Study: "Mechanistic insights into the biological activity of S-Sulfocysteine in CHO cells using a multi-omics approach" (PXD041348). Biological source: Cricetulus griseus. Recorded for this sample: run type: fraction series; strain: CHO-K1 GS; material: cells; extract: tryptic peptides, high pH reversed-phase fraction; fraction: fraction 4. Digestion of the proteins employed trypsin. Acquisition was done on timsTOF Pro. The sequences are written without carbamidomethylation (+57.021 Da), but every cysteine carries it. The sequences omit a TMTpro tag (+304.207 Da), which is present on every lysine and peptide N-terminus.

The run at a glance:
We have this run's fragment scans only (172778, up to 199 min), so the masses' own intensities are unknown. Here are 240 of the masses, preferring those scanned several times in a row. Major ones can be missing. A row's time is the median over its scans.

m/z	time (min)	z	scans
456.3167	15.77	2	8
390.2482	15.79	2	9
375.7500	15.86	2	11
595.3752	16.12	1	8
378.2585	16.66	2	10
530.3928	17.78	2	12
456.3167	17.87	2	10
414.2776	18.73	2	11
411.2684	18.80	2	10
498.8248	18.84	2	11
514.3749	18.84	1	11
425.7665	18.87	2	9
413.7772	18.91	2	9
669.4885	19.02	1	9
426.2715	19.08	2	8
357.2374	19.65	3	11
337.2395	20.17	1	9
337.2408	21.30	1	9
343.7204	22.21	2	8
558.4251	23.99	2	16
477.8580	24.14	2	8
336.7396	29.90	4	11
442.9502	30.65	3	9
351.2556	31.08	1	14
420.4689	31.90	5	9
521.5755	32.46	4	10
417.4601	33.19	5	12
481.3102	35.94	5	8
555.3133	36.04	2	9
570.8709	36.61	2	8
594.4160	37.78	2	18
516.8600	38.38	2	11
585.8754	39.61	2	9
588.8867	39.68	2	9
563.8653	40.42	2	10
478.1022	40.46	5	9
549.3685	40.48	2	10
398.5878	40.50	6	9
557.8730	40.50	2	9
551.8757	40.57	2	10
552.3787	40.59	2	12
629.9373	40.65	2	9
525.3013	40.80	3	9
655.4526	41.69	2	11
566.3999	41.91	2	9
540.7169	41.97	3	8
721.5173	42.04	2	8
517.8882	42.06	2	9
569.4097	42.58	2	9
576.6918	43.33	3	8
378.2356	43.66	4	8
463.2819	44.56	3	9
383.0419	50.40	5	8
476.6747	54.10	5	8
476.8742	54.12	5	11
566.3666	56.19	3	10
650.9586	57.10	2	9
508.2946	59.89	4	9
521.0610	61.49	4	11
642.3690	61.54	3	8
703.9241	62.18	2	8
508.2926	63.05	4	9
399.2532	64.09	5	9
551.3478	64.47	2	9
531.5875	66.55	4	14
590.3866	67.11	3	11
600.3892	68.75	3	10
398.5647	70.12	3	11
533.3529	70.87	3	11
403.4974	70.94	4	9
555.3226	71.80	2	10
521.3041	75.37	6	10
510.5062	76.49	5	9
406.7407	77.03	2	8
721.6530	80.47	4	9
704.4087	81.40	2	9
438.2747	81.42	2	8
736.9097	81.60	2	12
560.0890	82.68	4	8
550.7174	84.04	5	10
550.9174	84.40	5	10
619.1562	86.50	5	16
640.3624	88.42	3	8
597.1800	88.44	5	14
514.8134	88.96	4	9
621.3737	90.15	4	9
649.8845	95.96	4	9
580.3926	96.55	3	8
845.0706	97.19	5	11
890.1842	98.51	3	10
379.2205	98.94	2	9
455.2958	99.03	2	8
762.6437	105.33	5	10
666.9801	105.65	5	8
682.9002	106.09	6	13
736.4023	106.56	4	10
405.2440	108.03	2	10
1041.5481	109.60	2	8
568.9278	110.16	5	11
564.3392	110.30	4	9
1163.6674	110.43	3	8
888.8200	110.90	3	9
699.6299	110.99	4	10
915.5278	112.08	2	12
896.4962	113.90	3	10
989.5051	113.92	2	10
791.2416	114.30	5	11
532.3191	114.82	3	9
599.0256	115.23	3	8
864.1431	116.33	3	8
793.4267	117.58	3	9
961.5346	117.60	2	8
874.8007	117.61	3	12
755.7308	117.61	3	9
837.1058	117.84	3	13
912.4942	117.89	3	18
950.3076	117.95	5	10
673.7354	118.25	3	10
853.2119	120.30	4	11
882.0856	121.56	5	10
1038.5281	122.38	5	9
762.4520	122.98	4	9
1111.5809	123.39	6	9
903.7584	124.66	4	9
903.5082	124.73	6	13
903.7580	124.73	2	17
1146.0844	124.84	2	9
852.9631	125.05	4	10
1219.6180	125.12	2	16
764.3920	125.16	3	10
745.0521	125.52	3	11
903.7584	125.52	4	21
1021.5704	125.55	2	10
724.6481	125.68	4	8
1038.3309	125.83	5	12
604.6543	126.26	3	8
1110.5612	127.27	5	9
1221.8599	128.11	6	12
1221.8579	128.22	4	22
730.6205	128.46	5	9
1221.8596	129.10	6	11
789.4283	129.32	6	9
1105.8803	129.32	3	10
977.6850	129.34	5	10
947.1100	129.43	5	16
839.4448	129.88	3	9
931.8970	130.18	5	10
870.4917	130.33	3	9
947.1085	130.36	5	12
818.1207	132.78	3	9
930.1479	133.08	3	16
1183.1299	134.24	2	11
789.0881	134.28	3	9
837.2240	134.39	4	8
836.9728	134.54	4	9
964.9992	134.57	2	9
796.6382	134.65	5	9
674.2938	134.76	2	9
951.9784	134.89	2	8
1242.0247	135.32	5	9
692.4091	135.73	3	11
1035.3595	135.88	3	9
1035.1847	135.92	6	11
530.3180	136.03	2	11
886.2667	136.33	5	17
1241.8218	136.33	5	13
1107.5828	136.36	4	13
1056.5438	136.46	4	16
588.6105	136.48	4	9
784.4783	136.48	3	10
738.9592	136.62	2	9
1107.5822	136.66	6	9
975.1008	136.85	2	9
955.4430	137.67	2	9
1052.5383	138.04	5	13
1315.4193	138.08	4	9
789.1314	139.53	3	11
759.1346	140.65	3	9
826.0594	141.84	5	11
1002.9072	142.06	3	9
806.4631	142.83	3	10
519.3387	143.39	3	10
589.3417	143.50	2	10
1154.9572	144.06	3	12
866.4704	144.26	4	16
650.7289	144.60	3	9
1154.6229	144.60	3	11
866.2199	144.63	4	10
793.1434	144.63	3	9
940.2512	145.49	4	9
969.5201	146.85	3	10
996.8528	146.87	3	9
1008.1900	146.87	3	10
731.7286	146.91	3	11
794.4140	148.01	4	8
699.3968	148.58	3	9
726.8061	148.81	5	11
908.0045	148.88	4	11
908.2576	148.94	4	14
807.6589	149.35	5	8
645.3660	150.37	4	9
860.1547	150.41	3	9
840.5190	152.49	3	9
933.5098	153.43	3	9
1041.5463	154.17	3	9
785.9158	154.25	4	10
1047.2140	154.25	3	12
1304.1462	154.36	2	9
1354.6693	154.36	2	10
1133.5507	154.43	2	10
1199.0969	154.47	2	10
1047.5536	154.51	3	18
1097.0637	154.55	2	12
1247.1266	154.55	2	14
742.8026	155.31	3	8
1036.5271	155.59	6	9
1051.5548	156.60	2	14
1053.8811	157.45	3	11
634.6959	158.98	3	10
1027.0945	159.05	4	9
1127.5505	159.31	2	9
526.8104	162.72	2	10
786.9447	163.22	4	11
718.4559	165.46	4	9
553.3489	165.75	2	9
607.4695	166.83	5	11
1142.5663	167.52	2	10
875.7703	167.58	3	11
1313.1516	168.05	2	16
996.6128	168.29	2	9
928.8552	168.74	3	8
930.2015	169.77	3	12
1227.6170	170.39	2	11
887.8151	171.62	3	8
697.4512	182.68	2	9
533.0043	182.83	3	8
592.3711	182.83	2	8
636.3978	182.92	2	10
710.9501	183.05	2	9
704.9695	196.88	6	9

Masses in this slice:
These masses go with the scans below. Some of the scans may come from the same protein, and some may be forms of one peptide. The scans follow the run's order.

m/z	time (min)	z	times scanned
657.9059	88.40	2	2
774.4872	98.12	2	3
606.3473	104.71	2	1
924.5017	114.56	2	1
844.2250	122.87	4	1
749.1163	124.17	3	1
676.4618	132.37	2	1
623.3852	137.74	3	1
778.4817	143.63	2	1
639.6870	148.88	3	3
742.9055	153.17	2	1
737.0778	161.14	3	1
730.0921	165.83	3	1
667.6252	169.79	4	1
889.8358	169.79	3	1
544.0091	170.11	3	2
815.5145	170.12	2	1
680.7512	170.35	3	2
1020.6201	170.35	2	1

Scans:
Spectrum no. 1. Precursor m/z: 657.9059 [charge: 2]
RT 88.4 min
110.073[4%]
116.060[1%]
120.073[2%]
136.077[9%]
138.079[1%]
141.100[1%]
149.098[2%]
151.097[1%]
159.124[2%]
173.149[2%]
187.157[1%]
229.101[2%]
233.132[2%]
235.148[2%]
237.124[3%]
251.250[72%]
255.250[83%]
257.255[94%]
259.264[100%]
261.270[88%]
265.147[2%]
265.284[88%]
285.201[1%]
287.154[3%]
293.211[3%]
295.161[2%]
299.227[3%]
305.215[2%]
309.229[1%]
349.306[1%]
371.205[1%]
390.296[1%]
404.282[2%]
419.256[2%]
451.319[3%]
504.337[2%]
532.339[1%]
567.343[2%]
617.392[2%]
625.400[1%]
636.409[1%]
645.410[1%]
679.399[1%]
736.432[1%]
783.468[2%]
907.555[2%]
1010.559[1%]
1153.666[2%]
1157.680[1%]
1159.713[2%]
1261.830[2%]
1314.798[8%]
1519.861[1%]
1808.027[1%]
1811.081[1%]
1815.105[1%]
Putative IDs:
1. GGIFGQK, 65%
Protein: Rho GTPase-activating protein 24 (Arhgap24, A0A9J7J6R0), if the peptide is right
Fragment ions: 1314.798 -> parent | 451.319 -> y1 | 419.256 -> b2 | 504.337 -> a3 | 305.215 -> cleaved tag | 783.468 -> y4 | 679.399 -> b4 | 636.409 -> y3 | 736.432 -> b5 | 532.339 -> b3

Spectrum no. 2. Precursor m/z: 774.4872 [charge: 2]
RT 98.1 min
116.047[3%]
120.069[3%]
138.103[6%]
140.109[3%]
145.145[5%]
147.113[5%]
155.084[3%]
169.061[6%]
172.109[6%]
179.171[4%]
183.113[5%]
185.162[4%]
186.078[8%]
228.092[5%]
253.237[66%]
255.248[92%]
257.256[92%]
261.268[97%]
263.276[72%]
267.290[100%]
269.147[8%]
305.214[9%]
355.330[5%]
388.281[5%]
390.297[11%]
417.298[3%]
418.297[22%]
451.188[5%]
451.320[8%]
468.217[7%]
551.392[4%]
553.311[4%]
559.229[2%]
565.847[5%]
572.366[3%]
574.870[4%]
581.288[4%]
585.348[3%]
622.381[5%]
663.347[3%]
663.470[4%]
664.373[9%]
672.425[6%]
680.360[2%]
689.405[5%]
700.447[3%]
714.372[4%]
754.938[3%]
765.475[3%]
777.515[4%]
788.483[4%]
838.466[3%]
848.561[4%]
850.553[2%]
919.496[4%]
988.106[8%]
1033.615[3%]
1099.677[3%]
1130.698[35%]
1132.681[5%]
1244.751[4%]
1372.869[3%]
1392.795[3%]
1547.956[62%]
Putative IDs:
1. LPGQANLVK, 90%
Protein: Rho GTPase-activating protein 24 (Arhgap24, A0A9J7J6R0)
Fragment ions: 1130.698 -> y8 | 418.297 -> b1 | 390.297 -> a1 | 305.214 -> cleaved tag | 451.320 -> y1 | 565.847 -> y8^2+ | 777.515 -> y4 | 663.470 -> y3 | 848.561 -> y5 | 765.475 -> parent-H2O^2+ | 572.366 -> b3 | 1033.615 -> y7

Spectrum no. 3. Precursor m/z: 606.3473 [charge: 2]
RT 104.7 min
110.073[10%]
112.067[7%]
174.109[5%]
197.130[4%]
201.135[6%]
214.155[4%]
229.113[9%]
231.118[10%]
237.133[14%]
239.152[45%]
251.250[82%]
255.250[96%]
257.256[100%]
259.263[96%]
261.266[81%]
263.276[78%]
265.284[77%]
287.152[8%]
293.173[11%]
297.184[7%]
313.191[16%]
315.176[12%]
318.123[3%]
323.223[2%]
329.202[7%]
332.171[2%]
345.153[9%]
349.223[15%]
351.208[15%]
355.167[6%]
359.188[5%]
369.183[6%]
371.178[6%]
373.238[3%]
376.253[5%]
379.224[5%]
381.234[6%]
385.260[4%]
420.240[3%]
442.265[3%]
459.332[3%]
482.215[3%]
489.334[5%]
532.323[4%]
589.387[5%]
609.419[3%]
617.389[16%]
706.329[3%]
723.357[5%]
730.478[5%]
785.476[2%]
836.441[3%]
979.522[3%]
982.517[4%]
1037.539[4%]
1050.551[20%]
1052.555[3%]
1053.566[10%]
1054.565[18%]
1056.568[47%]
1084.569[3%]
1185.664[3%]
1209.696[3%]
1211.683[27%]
Putative IDs:
1. ALQIFCR, 90%
Protein: Nuclear pore complex protein Nup160 (Nup160, A0A8C2MZK6)
Fragment ions: 1211.683 -> parent | 617.389 -> b3 | 723.357 -> y5 | 376.253 -> b1 | 489.334 -> b2 | 730.478 -> b4 | 836.441 -> y6 | 482.215 -> y3 | 318.123 -> y2-NH3 | 706.329 -> y5-NH3

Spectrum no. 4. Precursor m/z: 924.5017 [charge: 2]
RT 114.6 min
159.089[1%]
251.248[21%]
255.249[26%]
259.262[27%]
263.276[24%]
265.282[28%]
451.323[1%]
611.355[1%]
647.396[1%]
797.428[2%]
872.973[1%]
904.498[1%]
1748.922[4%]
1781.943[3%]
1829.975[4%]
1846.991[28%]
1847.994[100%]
Putative IDs:
1. TLQQEFWCK, 90%
Protein: Nuclear pore complex protein Nup160 (Nup160, A0A8C2MZK6)
Fragment ions: 1847.994 -> parent | 797.428 -> y3 | 159.089 -> imm W | 611.355 -> y2 | 647.396 -> b3 | 451.323 -> y1 | 904.498 -> b5

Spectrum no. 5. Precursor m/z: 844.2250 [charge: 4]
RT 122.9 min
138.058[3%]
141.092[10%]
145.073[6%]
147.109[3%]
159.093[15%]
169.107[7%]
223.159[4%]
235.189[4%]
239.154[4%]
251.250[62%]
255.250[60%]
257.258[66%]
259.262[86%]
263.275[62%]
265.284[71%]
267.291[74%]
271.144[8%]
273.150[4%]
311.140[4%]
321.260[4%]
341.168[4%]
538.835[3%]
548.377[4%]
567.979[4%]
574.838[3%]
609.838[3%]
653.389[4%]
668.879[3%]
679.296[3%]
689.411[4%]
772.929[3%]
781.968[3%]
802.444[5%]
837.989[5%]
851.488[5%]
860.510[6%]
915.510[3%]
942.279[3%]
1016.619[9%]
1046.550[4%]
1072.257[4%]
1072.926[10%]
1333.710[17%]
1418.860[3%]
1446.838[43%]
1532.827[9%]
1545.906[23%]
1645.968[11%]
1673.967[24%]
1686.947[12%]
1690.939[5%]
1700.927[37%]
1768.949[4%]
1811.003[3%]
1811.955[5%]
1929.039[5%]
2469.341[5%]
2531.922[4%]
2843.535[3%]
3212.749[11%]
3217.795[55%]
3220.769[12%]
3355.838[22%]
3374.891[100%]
Putative IDs:
1. LIRPEYAWIVQPASGAVSDRPGASPK, 90%
Protein: Nuclear pore complex protein Nup160 (Nup160, A0A8C2MZK6)
Fragment ions: 1446.838 -> b9 | 1700.927 -> y15 | 1673.967 -> b11 | 1545.906 -> b10 | 159.093 -> imm W | 1645.968 -> a11 | 1016.619 -> y7 | 1532.827 -> y13 | 860.510 -> y6 | 1811.955 -> y16-NH3 | 802.444 -> y14^2+ | 689.411 -> y4-NH3 | 548.377 -> y2 | 1811.003 -> y16-H2O | 538.835 -> b6^2+ | 2843.535 -> y24 | 609.838 -> y9^2+

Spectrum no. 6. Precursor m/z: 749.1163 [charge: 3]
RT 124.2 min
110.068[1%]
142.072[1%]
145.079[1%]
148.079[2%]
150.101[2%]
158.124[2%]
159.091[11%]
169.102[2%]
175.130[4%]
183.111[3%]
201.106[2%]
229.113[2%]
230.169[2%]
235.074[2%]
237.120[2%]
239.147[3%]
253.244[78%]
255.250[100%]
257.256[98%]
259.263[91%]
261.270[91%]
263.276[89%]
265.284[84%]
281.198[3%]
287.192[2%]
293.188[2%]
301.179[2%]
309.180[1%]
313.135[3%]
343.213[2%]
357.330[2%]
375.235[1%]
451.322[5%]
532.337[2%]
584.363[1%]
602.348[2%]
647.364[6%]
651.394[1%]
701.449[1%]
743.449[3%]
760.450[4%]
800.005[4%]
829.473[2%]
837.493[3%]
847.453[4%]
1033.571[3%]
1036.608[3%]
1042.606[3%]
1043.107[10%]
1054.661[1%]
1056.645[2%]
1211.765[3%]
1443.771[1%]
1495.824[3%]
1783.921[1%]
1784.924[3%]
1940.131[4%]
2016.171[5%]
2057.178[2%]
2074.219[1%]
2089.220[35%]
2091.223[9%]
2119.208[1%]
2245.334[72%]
Putative IDs:
1. NLDLSWSELKK, 90%
Protein: Nuclear pore complex protein Nup160 (Nup160, A0A8C2MZK6)
Fragment ions: 2245.334 -> parent | 159.091 -> imm W | 647.364 -> b3 | 451.322 -> y1 | 800.005 -> y8^2+ | 760.450 -> b4 | 1033.571 -> b6 | 743.449 -> y7^2+ | 829.473 -> b5-H2O | 532.337 -> b2

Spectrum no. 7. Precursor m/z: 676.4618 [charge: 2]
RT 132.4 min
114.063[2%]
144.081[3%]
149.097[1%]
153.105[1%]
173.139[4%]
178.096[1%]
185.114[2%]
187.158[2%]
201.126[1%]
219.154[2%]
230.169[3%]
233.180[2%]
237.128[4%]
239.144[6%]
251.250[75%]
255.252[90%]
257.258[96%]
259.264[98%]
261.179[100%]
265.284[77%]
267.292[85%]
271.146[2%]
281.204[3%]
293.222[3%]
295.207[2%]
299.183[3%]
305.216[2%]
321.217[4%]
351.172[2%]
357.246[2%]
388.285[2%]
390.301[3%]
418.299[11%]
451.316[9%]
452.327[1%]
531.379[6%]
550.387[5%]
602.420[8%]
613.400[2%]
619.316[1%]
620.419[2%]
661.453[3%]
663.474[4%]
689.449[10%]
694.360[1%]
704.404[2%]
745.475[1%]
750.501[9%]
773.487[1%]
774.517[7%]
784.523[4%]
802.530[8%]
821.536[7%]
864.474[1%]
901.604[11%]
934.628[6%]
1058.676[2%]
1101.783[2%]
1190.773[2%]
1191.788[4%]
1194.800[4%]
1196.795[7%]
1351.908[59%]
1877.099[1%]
Putative IDs:
1. LLASLVK, 90%
Protein: Transcription intermediary factor 1-beta (Trim28, A0A9J7GN51)
Fragment ions: 1351.908 -> parent | 418.299 -> b1 | 901.604 -> b6 | 689.449 -> b4 | 451.316 -> y1 | 750.501 -> y4 | 802.530 -> b5 | 602.420 -> b3 | 821.536 -> y5 | 531.379 -> b2 | 934.628 -> y6 | 550.387 -> y2 | 663.474 -> y3 | 784.523 -> b5-H2O | 661.453 -> a4 | 390.301 -> a1 | 305.216 -> cleaved tag

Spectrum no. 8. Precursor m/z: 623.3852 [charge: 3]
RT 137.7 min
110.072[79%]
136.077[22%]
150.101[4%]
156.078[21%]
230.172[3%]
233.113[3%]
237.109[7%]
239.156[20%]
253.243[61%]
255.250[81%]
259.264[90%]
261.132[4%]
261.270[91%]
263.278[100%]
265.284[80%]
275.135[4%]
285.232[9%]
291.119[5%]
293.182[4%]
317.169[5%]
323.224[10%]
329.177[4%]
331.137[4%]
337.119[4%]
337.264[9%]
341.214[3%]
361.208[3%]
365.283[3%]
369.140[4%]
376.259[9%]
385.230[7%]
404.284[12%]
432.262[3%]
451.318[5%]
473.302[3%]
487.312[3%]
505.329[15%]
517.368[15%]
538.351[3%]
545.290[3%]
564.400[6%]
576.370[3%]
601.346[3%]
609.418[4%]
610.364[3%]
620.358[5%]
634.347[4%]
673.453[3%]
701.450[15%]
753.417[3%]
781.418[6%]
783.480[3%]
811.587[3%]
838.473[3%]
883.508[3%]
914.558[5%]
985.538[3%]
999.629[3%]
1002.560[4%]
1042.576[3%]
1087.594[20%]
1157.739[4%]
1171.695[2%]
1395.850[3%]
Putative IDs:
1. SLPVVNYNLLK, 90%
Protein: Rho GTPase-activating protein 24 (Arhgap24, A0A9J7J6R0)
Fragment ions: 136.077 -> imm Y | 701.450 -> b4 | 505.329 -> b2 | 564.400 -> y2 | 451.318 -> y1 | 914.558 -> b6 | 673.453 -> a4

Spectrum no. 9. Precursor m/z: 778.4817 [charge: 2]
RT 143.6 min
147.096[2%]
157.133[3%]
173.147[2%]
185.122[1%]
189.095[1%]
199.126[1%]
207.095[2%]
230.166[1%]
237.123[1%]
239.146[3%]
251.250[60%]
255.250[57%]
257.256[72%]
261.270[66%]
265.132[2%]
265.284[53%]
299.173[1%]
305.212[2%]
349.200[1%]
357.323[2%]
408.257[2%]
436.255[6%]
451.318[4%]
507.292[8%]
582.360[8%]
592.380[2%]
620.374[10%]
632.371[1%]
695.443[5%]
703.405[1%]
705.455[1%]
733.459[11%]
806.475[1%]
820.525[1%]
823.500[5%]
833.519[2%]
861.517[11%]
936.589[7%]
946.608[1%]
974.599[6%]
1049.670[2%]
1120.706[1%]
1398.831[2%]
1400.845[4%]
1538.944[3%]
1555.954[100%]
Putative IDs:
1. MAILQIMK, 99%
Protein: Transcription intermediary factor 1-beta (Trim28, A0A9J7GN51)
Fragment ions: 1555.954 -> parent | 861.517 -> b5 | 733.459 -> b4 | 620.374 -> b3 | 507.292 -> b2 | 582.360 -> y2 | 936.589 -> y5 | 974.599 -> b6 | 436.255 -> b1 | 695.443 -> y3 | 823.500 -> y4 | 451.318 -> y1 | 1049.670 -> y6 | 592.380 -> a3 | 305.212 -> cleaved tag | 833.519 -> a5 | 408.257 -> a1 | 1120.706 -> y7 | 946.608 -> a6 | 806.475 -> y4-NH3

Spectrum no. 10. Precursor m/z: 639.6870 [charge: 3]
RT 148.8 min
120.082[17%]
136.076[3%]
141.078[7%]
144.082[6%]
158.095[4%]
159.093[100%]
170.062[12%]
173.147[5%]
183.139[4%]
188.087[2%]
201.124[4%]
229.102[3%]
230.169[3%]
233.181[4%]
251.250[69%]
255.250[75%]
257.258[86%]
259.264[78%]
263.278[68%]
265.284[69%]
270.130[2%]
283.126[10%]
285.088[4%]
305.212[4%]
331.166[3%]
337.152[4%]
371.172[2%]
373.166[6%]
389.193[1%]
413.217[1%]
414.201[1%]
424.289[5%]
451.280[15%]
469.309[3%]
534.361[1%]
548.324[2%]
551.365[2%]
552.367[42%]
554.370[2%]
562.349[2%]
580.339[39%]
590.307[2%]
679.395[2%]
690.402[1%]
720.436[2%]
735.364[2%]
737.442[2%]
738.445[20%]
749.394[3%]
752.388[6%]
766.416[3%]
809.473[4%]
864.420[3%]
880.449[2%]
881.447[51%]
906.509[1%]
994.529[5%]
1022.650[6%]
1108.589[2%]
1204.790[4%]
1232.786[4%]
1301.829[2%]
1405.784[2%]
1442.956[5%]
Putative IDs:
1. FQWDLNAWTK, 99%
Protein: Transcription intermediary factor 1-beta (Trim28, A0A9J7GN51)
Fragment ions: 159.093 -> imm W | 881.447 -> b4 | 552.367 -> y2 | 580.339 -> b2 | 738.445 -> y3 | 120.082 -> imm F | 994.529 -> b5 | 424.289 -> a1 | 305.212 -> cleaved tag | 809.473 -> y4 | 766.416 -> b3 | 864.420 -> b4-NH3 | 749.394 -> b3-NH3 | 720.436 -> y3-H2O | 534.361 -> y2-H2O | 906.509 -> y5-NH3

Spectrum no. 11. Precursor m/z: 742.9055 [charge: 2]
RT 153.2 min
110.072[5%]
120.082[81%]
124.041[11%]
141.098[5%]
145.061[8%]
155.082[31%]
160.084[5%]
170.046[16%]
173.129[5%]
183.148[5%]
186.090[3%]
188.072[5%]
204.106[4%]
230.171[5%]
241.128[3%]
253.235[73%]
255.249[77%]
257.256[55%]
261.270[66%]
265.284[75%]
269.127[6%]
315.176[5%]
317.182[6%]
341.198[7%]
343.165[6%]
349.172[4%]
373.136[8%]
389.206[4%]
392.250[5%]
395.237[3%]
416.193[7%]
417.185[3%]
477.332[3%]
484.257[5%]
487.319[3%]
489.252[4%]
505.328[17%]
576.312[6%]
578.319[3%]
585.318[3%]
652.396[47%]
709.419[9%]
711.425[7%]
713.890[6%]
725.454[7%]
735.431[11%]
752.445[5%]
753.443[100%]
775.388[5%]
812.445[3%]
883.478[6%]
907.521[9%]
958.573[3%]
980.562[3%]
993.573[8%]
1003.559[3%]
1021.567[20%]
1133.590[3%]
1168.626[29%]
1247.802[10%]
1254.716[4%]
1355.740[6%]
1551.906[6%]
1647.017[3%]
Putative IDs:
1. SLFTPGNFINA, 99%
Protein: Nuclear pore complex protein Nup160 (Nup160, A0A8C2MZK6)
Fragment ions: 753.443 -> b4 | 120.082 -> imm F | 652.396 -> b3 | 1168.626 -> b8 | 1021.567 -> b7 | 505.328 -> b2 | 735.431 -> b4-H2O | 907.521 -> b6 | 993.573 -> a7 | 416.193 -> int PGNF | 725.454 -> a4 | 317.182 -> y3 | 392.250 -> b1 | 1003.559 -> b7-H2O | 477.332 -> a2 | 487.319 -> b2-H2O

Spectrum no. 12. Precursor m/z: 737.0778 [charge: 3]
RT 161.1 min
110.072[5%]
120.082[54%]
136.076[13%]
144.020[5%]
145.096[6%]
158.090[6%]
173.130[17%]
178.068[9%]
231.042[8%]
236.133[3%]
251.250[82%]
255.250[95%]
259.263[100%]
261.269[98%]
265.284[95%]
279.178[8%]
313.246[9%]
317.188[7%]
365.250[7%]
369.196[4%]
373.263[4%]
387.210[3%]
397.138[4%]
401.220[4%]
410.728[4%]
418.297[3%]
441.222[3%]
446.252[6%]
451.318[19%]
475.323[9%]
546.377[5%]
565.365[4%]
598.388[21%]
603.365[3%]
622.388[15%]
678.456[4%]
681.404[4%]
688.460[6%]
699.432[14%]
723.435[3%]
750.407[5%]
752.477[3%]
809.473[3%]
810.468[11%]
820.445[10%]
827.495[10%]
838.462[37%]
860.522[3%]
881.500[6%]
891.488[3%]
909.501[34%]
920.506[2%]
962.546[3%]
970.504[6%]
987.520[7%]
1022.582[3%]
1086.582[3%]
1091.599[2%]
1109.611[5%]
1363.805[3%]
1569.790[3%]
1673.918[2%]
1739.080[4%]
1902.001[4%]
Putative IDs:
1. GLFDTAISLCQTFK, 98%
Protein: Nuclear pore complex protein Nup160 (Nup160, A0A8C2MZK6)
Fragment ions: 120.082 -> imm F | 838.462 -> b5 | 909.501 -> b6 | 598.388 -> y2 | 451.318 -> y1 | 622.388 -> b3 | 699.432 -> y3 | 810.468 -> y4-NH3 | 827.495 -> y4 | 820.445 -> b5-H2O | 475.323 -> b2 | 987.520 -> y5 | 881.500 -> a6 | 970.504 -> y5-NH3 | 1109.611 -> b8 | 891.488 -> b6-H2O | 809.473 -> y4-H2O | 1022.582 -> b7 | 1091.599 -> b8-H2O

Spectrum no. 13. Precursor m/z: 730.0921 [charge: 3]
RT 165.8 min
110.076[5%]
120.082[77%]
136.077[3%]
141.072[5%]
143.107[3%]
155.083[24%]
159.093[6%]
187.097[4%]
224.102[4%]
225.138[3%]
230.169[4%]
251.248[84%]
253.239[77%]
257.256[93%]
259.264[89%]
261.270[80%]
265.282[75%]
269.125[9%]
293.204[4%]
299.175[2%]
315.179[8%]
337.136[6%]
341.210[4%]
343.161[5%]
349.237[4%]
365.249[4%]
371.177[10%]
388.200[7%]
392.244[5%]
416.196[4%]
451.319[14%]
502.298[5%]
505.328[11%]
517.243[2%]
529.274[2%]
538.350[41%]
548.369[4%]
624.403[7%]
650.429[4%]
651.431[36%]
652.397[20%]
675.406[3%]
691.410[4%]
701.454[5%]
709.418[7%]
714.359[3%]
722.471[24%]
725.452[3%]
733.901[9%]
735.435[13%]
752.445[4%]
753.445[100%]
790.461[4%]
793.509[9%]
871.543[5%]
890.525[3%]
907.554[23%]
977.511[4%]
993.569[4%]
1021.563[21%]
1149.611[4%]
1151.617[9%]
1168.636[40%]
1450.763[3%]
Against scan 11, this peptide measures about 703.46 Da heavier. Shared peaks include that scan's b1, b2, b3, b4, b7 and b8.
Putative IDs:
1. SLFTPGNFINAALSK, 99%
Protein: Nuclear pore complex protein Nup160 (Nup160, A0A8C2MZK6)
Fragment ions: 753.445 -> b4 | 120.082 -> imm F | 538.350 -> y2 | 1168.636 -> b8 | 651.431 -> y3 | 722.471 -> y4 | 907.554 -> y6 | 1021.563 -> b7 | 652.397 -> b3 | 451.319 -> y1 | 735.435 -> b4-H2O | 505.328 -> b2 | 269.125 -> int PGN | 793.509 -> y5 | 624.403 -> a3 | 392.244 -> b1 | 993.569 -> a7 | 890.525 -> y6-NH3 | 725.452 -> a4 | 529.274 -> int PGNFI

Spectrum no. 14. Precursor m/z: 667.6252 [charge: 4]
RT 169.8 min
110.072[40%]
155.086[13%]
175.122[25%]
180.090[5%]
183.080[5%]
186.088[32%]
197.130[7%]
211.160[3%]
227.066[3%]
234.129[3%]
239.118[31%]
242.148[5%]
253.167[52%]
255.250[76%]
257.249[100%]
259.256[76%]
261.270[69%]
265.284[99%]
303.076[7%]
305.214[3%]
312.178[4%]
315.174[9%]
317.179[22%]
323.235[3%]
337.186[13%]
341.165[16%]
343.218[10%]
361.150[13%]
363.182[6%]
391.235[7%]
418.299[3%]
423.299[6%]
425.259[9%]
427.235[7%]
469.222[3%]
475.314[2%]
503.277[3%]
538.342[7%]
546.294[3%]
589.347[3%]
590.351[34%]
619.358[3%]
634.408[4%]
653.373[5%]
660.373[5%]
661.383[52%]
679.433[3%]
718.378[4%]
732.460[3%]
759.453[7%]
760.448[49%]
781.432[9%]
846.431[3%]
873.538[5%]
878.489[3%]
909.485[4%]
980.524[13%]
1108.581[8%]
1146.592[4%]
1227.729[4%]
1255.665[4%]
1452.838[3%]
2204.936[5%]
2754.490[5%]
Putative IDs:
1. LGDAVILGAGQLFQAQQDLLHR, 99%
Protein: Nuclear pore complex protein Nup160 (Nup160, A0A8C2MZK6)
Fragment ions: 661.383 -> b4 | 760.448 -> b5 | 110.072 -> imm H | 590.351 -> b3 | 186.088 -> int GAG | 175.122 -> y1 | 980.524 -> y8 | 781.432 -> y6 | 425.259 -> y3 | 1108.581 -> y9 | 538.342 -> y4 | 242.148 -> int LGA | 653.373 -> y5 | 873.538 -> b6 | 1255.665 -> y10 | 909.485 -> y7 | 312.178 -> y2 | 732.460 -> a5 | 546.294 -> y9-NH3^2+ | 418.299 -> b1 | 305.214 -> cleaved tag | 475.314 -> b2

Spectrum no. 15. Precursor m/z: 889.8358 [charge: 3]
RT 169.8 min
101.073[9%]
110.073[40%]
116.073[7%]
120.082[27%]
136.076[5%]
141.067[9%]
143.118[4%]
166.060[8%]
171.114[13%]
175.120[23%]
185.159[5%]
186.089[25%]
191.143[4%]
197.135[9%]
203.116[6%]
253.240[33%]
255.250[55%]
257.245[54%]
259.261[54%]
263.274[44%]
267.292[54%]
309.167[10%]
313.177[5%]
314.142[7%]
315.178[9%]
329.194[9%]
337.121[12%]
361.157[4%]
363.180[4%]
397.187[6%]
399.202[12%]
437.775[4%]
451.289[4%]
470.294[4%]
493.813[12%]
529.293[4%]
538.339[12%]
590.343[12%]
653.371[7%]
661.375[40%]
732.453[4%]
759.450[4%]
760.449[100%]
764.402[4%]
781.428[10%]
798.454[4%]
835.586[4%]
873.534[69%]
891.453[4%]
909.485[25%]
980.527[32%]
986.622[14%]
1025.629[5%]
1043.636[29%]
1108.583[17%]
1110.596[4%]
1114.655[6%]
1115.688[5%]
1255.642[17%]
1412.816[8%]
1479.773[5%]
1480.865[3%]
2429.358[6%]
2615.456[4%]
Same neutral mass as scan 14, at another charge and at about the same time. The peaks in common include that scan's y1, y4, y5, y6, y7, y8, y9 and y10.
Putative IDs:
1. LGDAVILGAGQLFQAQQDLLHR, 99%
Protein: Nuclear pore complex protein Nup160 (Nup160, A0A8C2MZK6)
Fragment ions: 760.449 -> b5 | 873.534 -> b6 | 110.073 -> imm H | 661.375 -> b4 | 980.527 -> y8 | 1043.636 -> b8 | 120.082 -> imm F | 909.485 -> y7 | 175.120 -> y1 | 1255.642 -> y10 | 1108.583 -> y9 | 986.622 -> b7 | 171.114 -> int AV | 590.343 -> b3 | 538.339 -> y4 | 781.428 -> y6 | 653.371 -> y5 | 314.142 -> int GAGQ | 1025.629 -> b8-H2O | 1479.773 -> y12-NH3 | 732.453 -> a5 | 764.402 -> y6-NH3 | 143.118 -> int AV-CO

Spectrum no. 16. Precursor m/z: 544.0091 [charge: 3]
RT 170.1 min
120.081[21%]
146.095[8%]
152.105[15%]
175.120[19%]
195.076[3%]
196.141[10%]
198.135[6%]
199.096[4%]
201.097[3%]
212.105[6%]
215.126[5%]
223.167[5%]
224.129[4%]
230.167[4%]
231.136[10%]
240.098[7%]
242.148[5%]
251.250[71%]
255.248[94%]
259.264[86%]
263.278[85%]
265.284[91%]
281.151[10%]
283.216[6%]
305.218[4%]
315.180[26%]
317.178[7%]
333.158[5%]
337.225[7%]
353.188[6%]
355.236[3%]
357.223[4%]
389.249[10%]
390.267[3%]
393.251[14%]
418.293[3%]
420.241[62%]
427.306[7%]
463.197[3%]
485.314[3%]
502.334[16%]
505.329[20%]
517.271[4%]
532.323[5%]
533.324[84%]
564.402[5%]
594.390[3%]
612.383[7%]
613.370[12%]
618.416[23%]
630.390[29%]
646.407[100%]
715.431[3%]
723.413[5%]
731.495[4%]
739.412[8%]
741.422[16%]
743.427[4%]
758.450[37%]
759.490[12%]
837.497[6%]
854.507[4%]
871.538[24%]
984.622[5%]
Putative IDs:
1. DLLILQQLLTR, 99%
Protein: Nuclear pore complex protein Nup160 (Nup160, A0A8C2MZK6)
Fragment ions: 646.407 -> b3 | 533.324 -> b2 | 420.241 -> b1 | 758.450 -> y6 | 630.390 -> y5 | 871.538 -> y7 | 618.416 -> a3 | 505.329 -> a2 | 175.120 -> y1 | 741.422 -> y6-NH3 | 502.334 -> y4 | 759.490 -> b4 | 613.370 -> y5-NH3 | 389.249 -> y3 | 612.383 -> y5-H2O | 242.148 -> int LQ | 984.622 -> y8 | 731.495 -> a4 | 854.507 -> y7-NH3 | 355.236 -> int ILQ

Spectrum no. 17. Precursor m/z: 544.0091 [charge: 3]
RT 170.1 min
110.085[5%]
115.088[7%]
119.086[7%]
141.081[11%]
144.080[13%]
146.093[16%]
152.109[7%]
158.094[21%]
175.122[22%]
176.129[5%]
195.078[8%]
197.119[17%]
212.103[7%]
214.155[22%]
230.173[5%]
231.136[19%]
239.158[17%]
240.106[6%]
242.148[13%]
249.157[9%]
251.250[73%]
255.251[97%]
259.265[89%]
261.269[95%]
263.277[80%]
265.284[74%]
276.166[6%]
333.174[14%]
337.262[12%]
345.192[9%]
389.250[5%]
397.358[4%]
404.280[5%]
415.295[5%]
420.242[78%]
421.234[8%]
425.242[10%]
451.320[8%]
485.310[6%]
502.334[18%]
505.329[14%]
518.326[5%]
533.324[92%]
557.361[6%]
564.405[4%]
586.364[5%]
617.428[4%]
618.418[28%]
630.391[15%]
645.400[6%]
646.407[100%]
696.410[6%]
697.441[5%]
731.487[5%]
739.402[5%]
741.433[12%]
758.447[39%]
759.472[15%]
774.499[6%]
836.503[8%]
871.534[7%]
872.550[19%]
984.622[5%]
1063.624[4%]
The same precursor as scan 16 and at about the same time. The peaks in common include scan 16's b2, b3, y3, y4, y5, y6, y7 and y8.
Putative IDs:
1. DLLILQQLLTR, 99%
Protein: Nuclear pore complex protein Nup160 (Nup160, A0A8C2MZK6)
Fragment ions: 646.407 -> b3 | 533.324 -> b2 | 420.242 -> b1 | 758.447 -> y6 | 618.418 -> a3 | 158.094 -> y1-NH3 | 502.334 -> y4 | 630.391 -> y5 | 505.329 -> a2 | 871.534 -> y7 | 485.310 -> y4-NH3 | 276.166 -> y2 | 984.622 -> y8 | 389.250 -> y3

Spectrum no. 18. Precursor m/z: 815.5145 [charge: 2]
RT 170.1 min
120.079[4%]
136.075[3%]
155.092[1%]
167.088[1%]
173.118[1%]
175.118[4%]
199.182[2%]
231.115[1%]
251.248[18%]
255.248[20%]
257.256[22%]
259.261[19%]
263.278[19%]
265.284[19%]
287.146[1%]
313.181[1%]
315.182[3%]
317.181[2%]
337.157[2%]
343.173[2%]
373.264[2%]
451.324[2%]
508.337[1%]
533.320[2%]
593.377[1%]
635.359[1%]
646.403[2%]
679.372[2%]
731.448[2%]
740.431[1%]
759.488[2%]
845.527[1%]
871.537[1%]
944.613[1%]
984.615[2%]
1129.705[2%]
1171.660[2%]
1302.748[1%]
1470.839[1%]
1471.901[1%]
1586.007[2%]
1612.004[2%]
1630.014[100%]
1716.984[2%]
Same neutral mass as scan 16, in a different charge state and at about the same time. Shared peaks include that scan's b2, b3, b4, y1, y7 and y8.
Putative IDs:
1. DLLILQQLLTR, 90%
Protein: Nuclear pore complex protein Nup160 (Nup160, A0A8C2MZK6)
Fragment ions: 1630.014 -> parent | 175.118 -> y1 | 759.488 -> b4 | 533.320 -> b2 | 984.615 -> y8 | 646.403 -> b3 | 871.537 -> y7 | 740.431 -> y6-H2O

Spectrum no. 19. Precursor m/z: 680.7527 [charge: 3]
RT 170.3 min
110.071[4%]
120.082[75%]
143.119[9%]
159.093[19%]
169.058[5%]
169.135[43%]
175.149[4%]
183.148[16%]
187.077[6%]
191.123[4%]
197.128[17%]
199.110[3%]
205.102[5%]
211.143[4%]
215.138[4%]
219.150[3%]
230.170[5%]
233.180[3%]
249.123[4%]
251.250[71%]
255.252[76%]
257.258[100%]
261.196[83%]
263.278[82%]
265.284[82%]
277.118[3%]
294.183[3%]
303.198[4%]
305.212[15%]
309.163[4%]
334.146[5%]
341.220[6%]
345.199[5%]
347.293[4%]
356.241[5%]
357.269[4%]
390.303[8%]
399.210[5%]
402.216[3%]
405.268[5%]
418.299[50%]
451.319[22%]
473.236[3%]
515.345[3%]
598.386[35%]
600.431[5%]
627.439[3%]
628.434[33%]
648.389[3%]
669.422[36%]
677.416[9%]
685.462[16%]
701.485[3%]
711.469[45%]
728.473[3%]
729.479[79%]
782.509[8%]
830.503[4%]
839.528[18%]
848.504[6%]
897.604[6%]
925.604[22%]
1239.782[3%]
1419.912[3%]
Putative IDs:
1. LPLTPVFEGLAFK, 99%
Protein: Nuclear pore complex protein Nup160 (Nup160, A0A8C2MZK6)
Fragment ions: 729.479 -> b4 | 120.082 -> imm F | 418.299 -> b1 | 711.469 -> b4-H2O | 669.422 -> y3 | 598.386 -> y2 | 628.434 -> b3 | 451.319 -> y1 | 925.604 -> b6 | 839.528 -> y5 | 305.212 -> cleaved tag | 782.509 -> y4 | 390.303 -> a1 | 897.604 -> a6 | 600.431 -> a3 | 515.345 -> b2 | 473.236 -> int PVFE | 701.485 -> a4

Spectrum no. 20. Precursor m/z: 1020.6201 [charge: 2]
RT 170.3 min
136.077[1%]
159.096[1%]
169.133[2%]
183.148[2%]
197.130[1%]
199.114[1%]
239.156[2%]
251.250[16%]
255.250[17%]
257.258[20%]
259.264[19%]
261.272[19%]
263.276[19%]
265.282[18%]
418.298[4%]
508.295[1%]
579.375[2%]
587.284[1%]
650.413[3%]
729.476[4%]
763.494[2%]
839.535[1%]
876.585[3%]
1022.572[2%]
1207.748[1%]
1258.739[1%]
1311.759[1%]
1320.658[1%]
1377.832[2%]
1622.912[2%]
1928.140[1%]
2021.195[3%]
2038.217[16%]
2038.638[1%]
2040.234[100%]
Same neutral mass as scan 19, in a different charge state and at about the same time. Recurring here: that scan's b1, b4 and y5.
Putative IDs:
1. LPLTPVFEGLAFK, 90%
Protein: Nuclear pore complex protein Nup160 (Nup160, A0A8C2MZK6)
Fragment ions: 2040.234 -> parent | 418.298 -> b1 | 729.476 -> b4 | 839.535 -> y5 | 1258.739 -> b9 | 1311.759 -> y9

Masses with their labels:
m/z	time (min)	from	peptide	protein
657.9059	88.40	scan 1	GGIFGQK (uncertain)	Arhgap24, if the peptide is right
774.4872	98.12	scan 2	LPGQANLVK	Arhgap24
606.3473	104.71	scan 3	ALQIFCR	Nup160
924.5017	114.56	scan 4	TLQQEFWCK	Nup160
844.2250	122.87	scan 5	LIRPEYAWIVQPASGAVSDRPGASPK	Nup160
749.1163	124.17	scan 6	NLDLSWSELKK	Nup160
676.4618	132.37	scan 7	LLASLVK	Trim28
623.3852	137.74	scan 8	SLPVVNYNLLK	Arhgap24
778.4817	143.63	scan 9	MAILQIMK	Trim28
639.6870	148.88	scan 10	FQWDLNAWTK	Trim28
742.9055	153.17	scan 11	SLFTPGNFINA	Nup160
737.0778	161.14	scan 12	GLFDTAISLCQTFK	Nup160
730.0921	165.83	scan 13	SLFTPGNFINAALSK	Nup160
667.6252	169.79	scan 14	LGDAVILGAGQLFQAQQDLLHR	Nup160
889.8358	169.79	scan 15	LGDAVILGAGQLFQAQQDLLHR	Nup160
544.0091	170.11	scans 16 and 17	DLLILQQLLTR	Nup160
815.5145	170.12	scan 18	DLLILQQLLTR	Nup160
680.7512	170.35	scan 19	LPLTPVFEGLAFK	Nup160
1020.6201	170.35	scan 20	LPLTPVFEGLAFK	Nup160

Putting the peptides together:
- Scans 2 and 8: 2 peptides of Rho GTPase-activating protein 24 (Arhgap24, A0A9J7J6R0). These scans cover residues 323-331 and 402-412 of its 896 residues. Scan 1 may belong here too.
- Scans 3, 4, 5, 6, 11, 12, 13, 14, 15, 16, 17, 18, 19 and 20: 10 peptides of Nuclear pore complex protein Nup160 (Nup160, A0A8C2MZK6). These scans cover residues 426-447, 452-462, 488-496, 699-731, 1100-1125 and 1189-1215 of its 1402 residues.
- Scans 7, 9 and 10: 3 peptides of Transcription intermediary factor 1-beta (Trim28, A0A9J7GN51). These scans cover residues 576-582, 618-625 and 712-721 of its 1155 residues.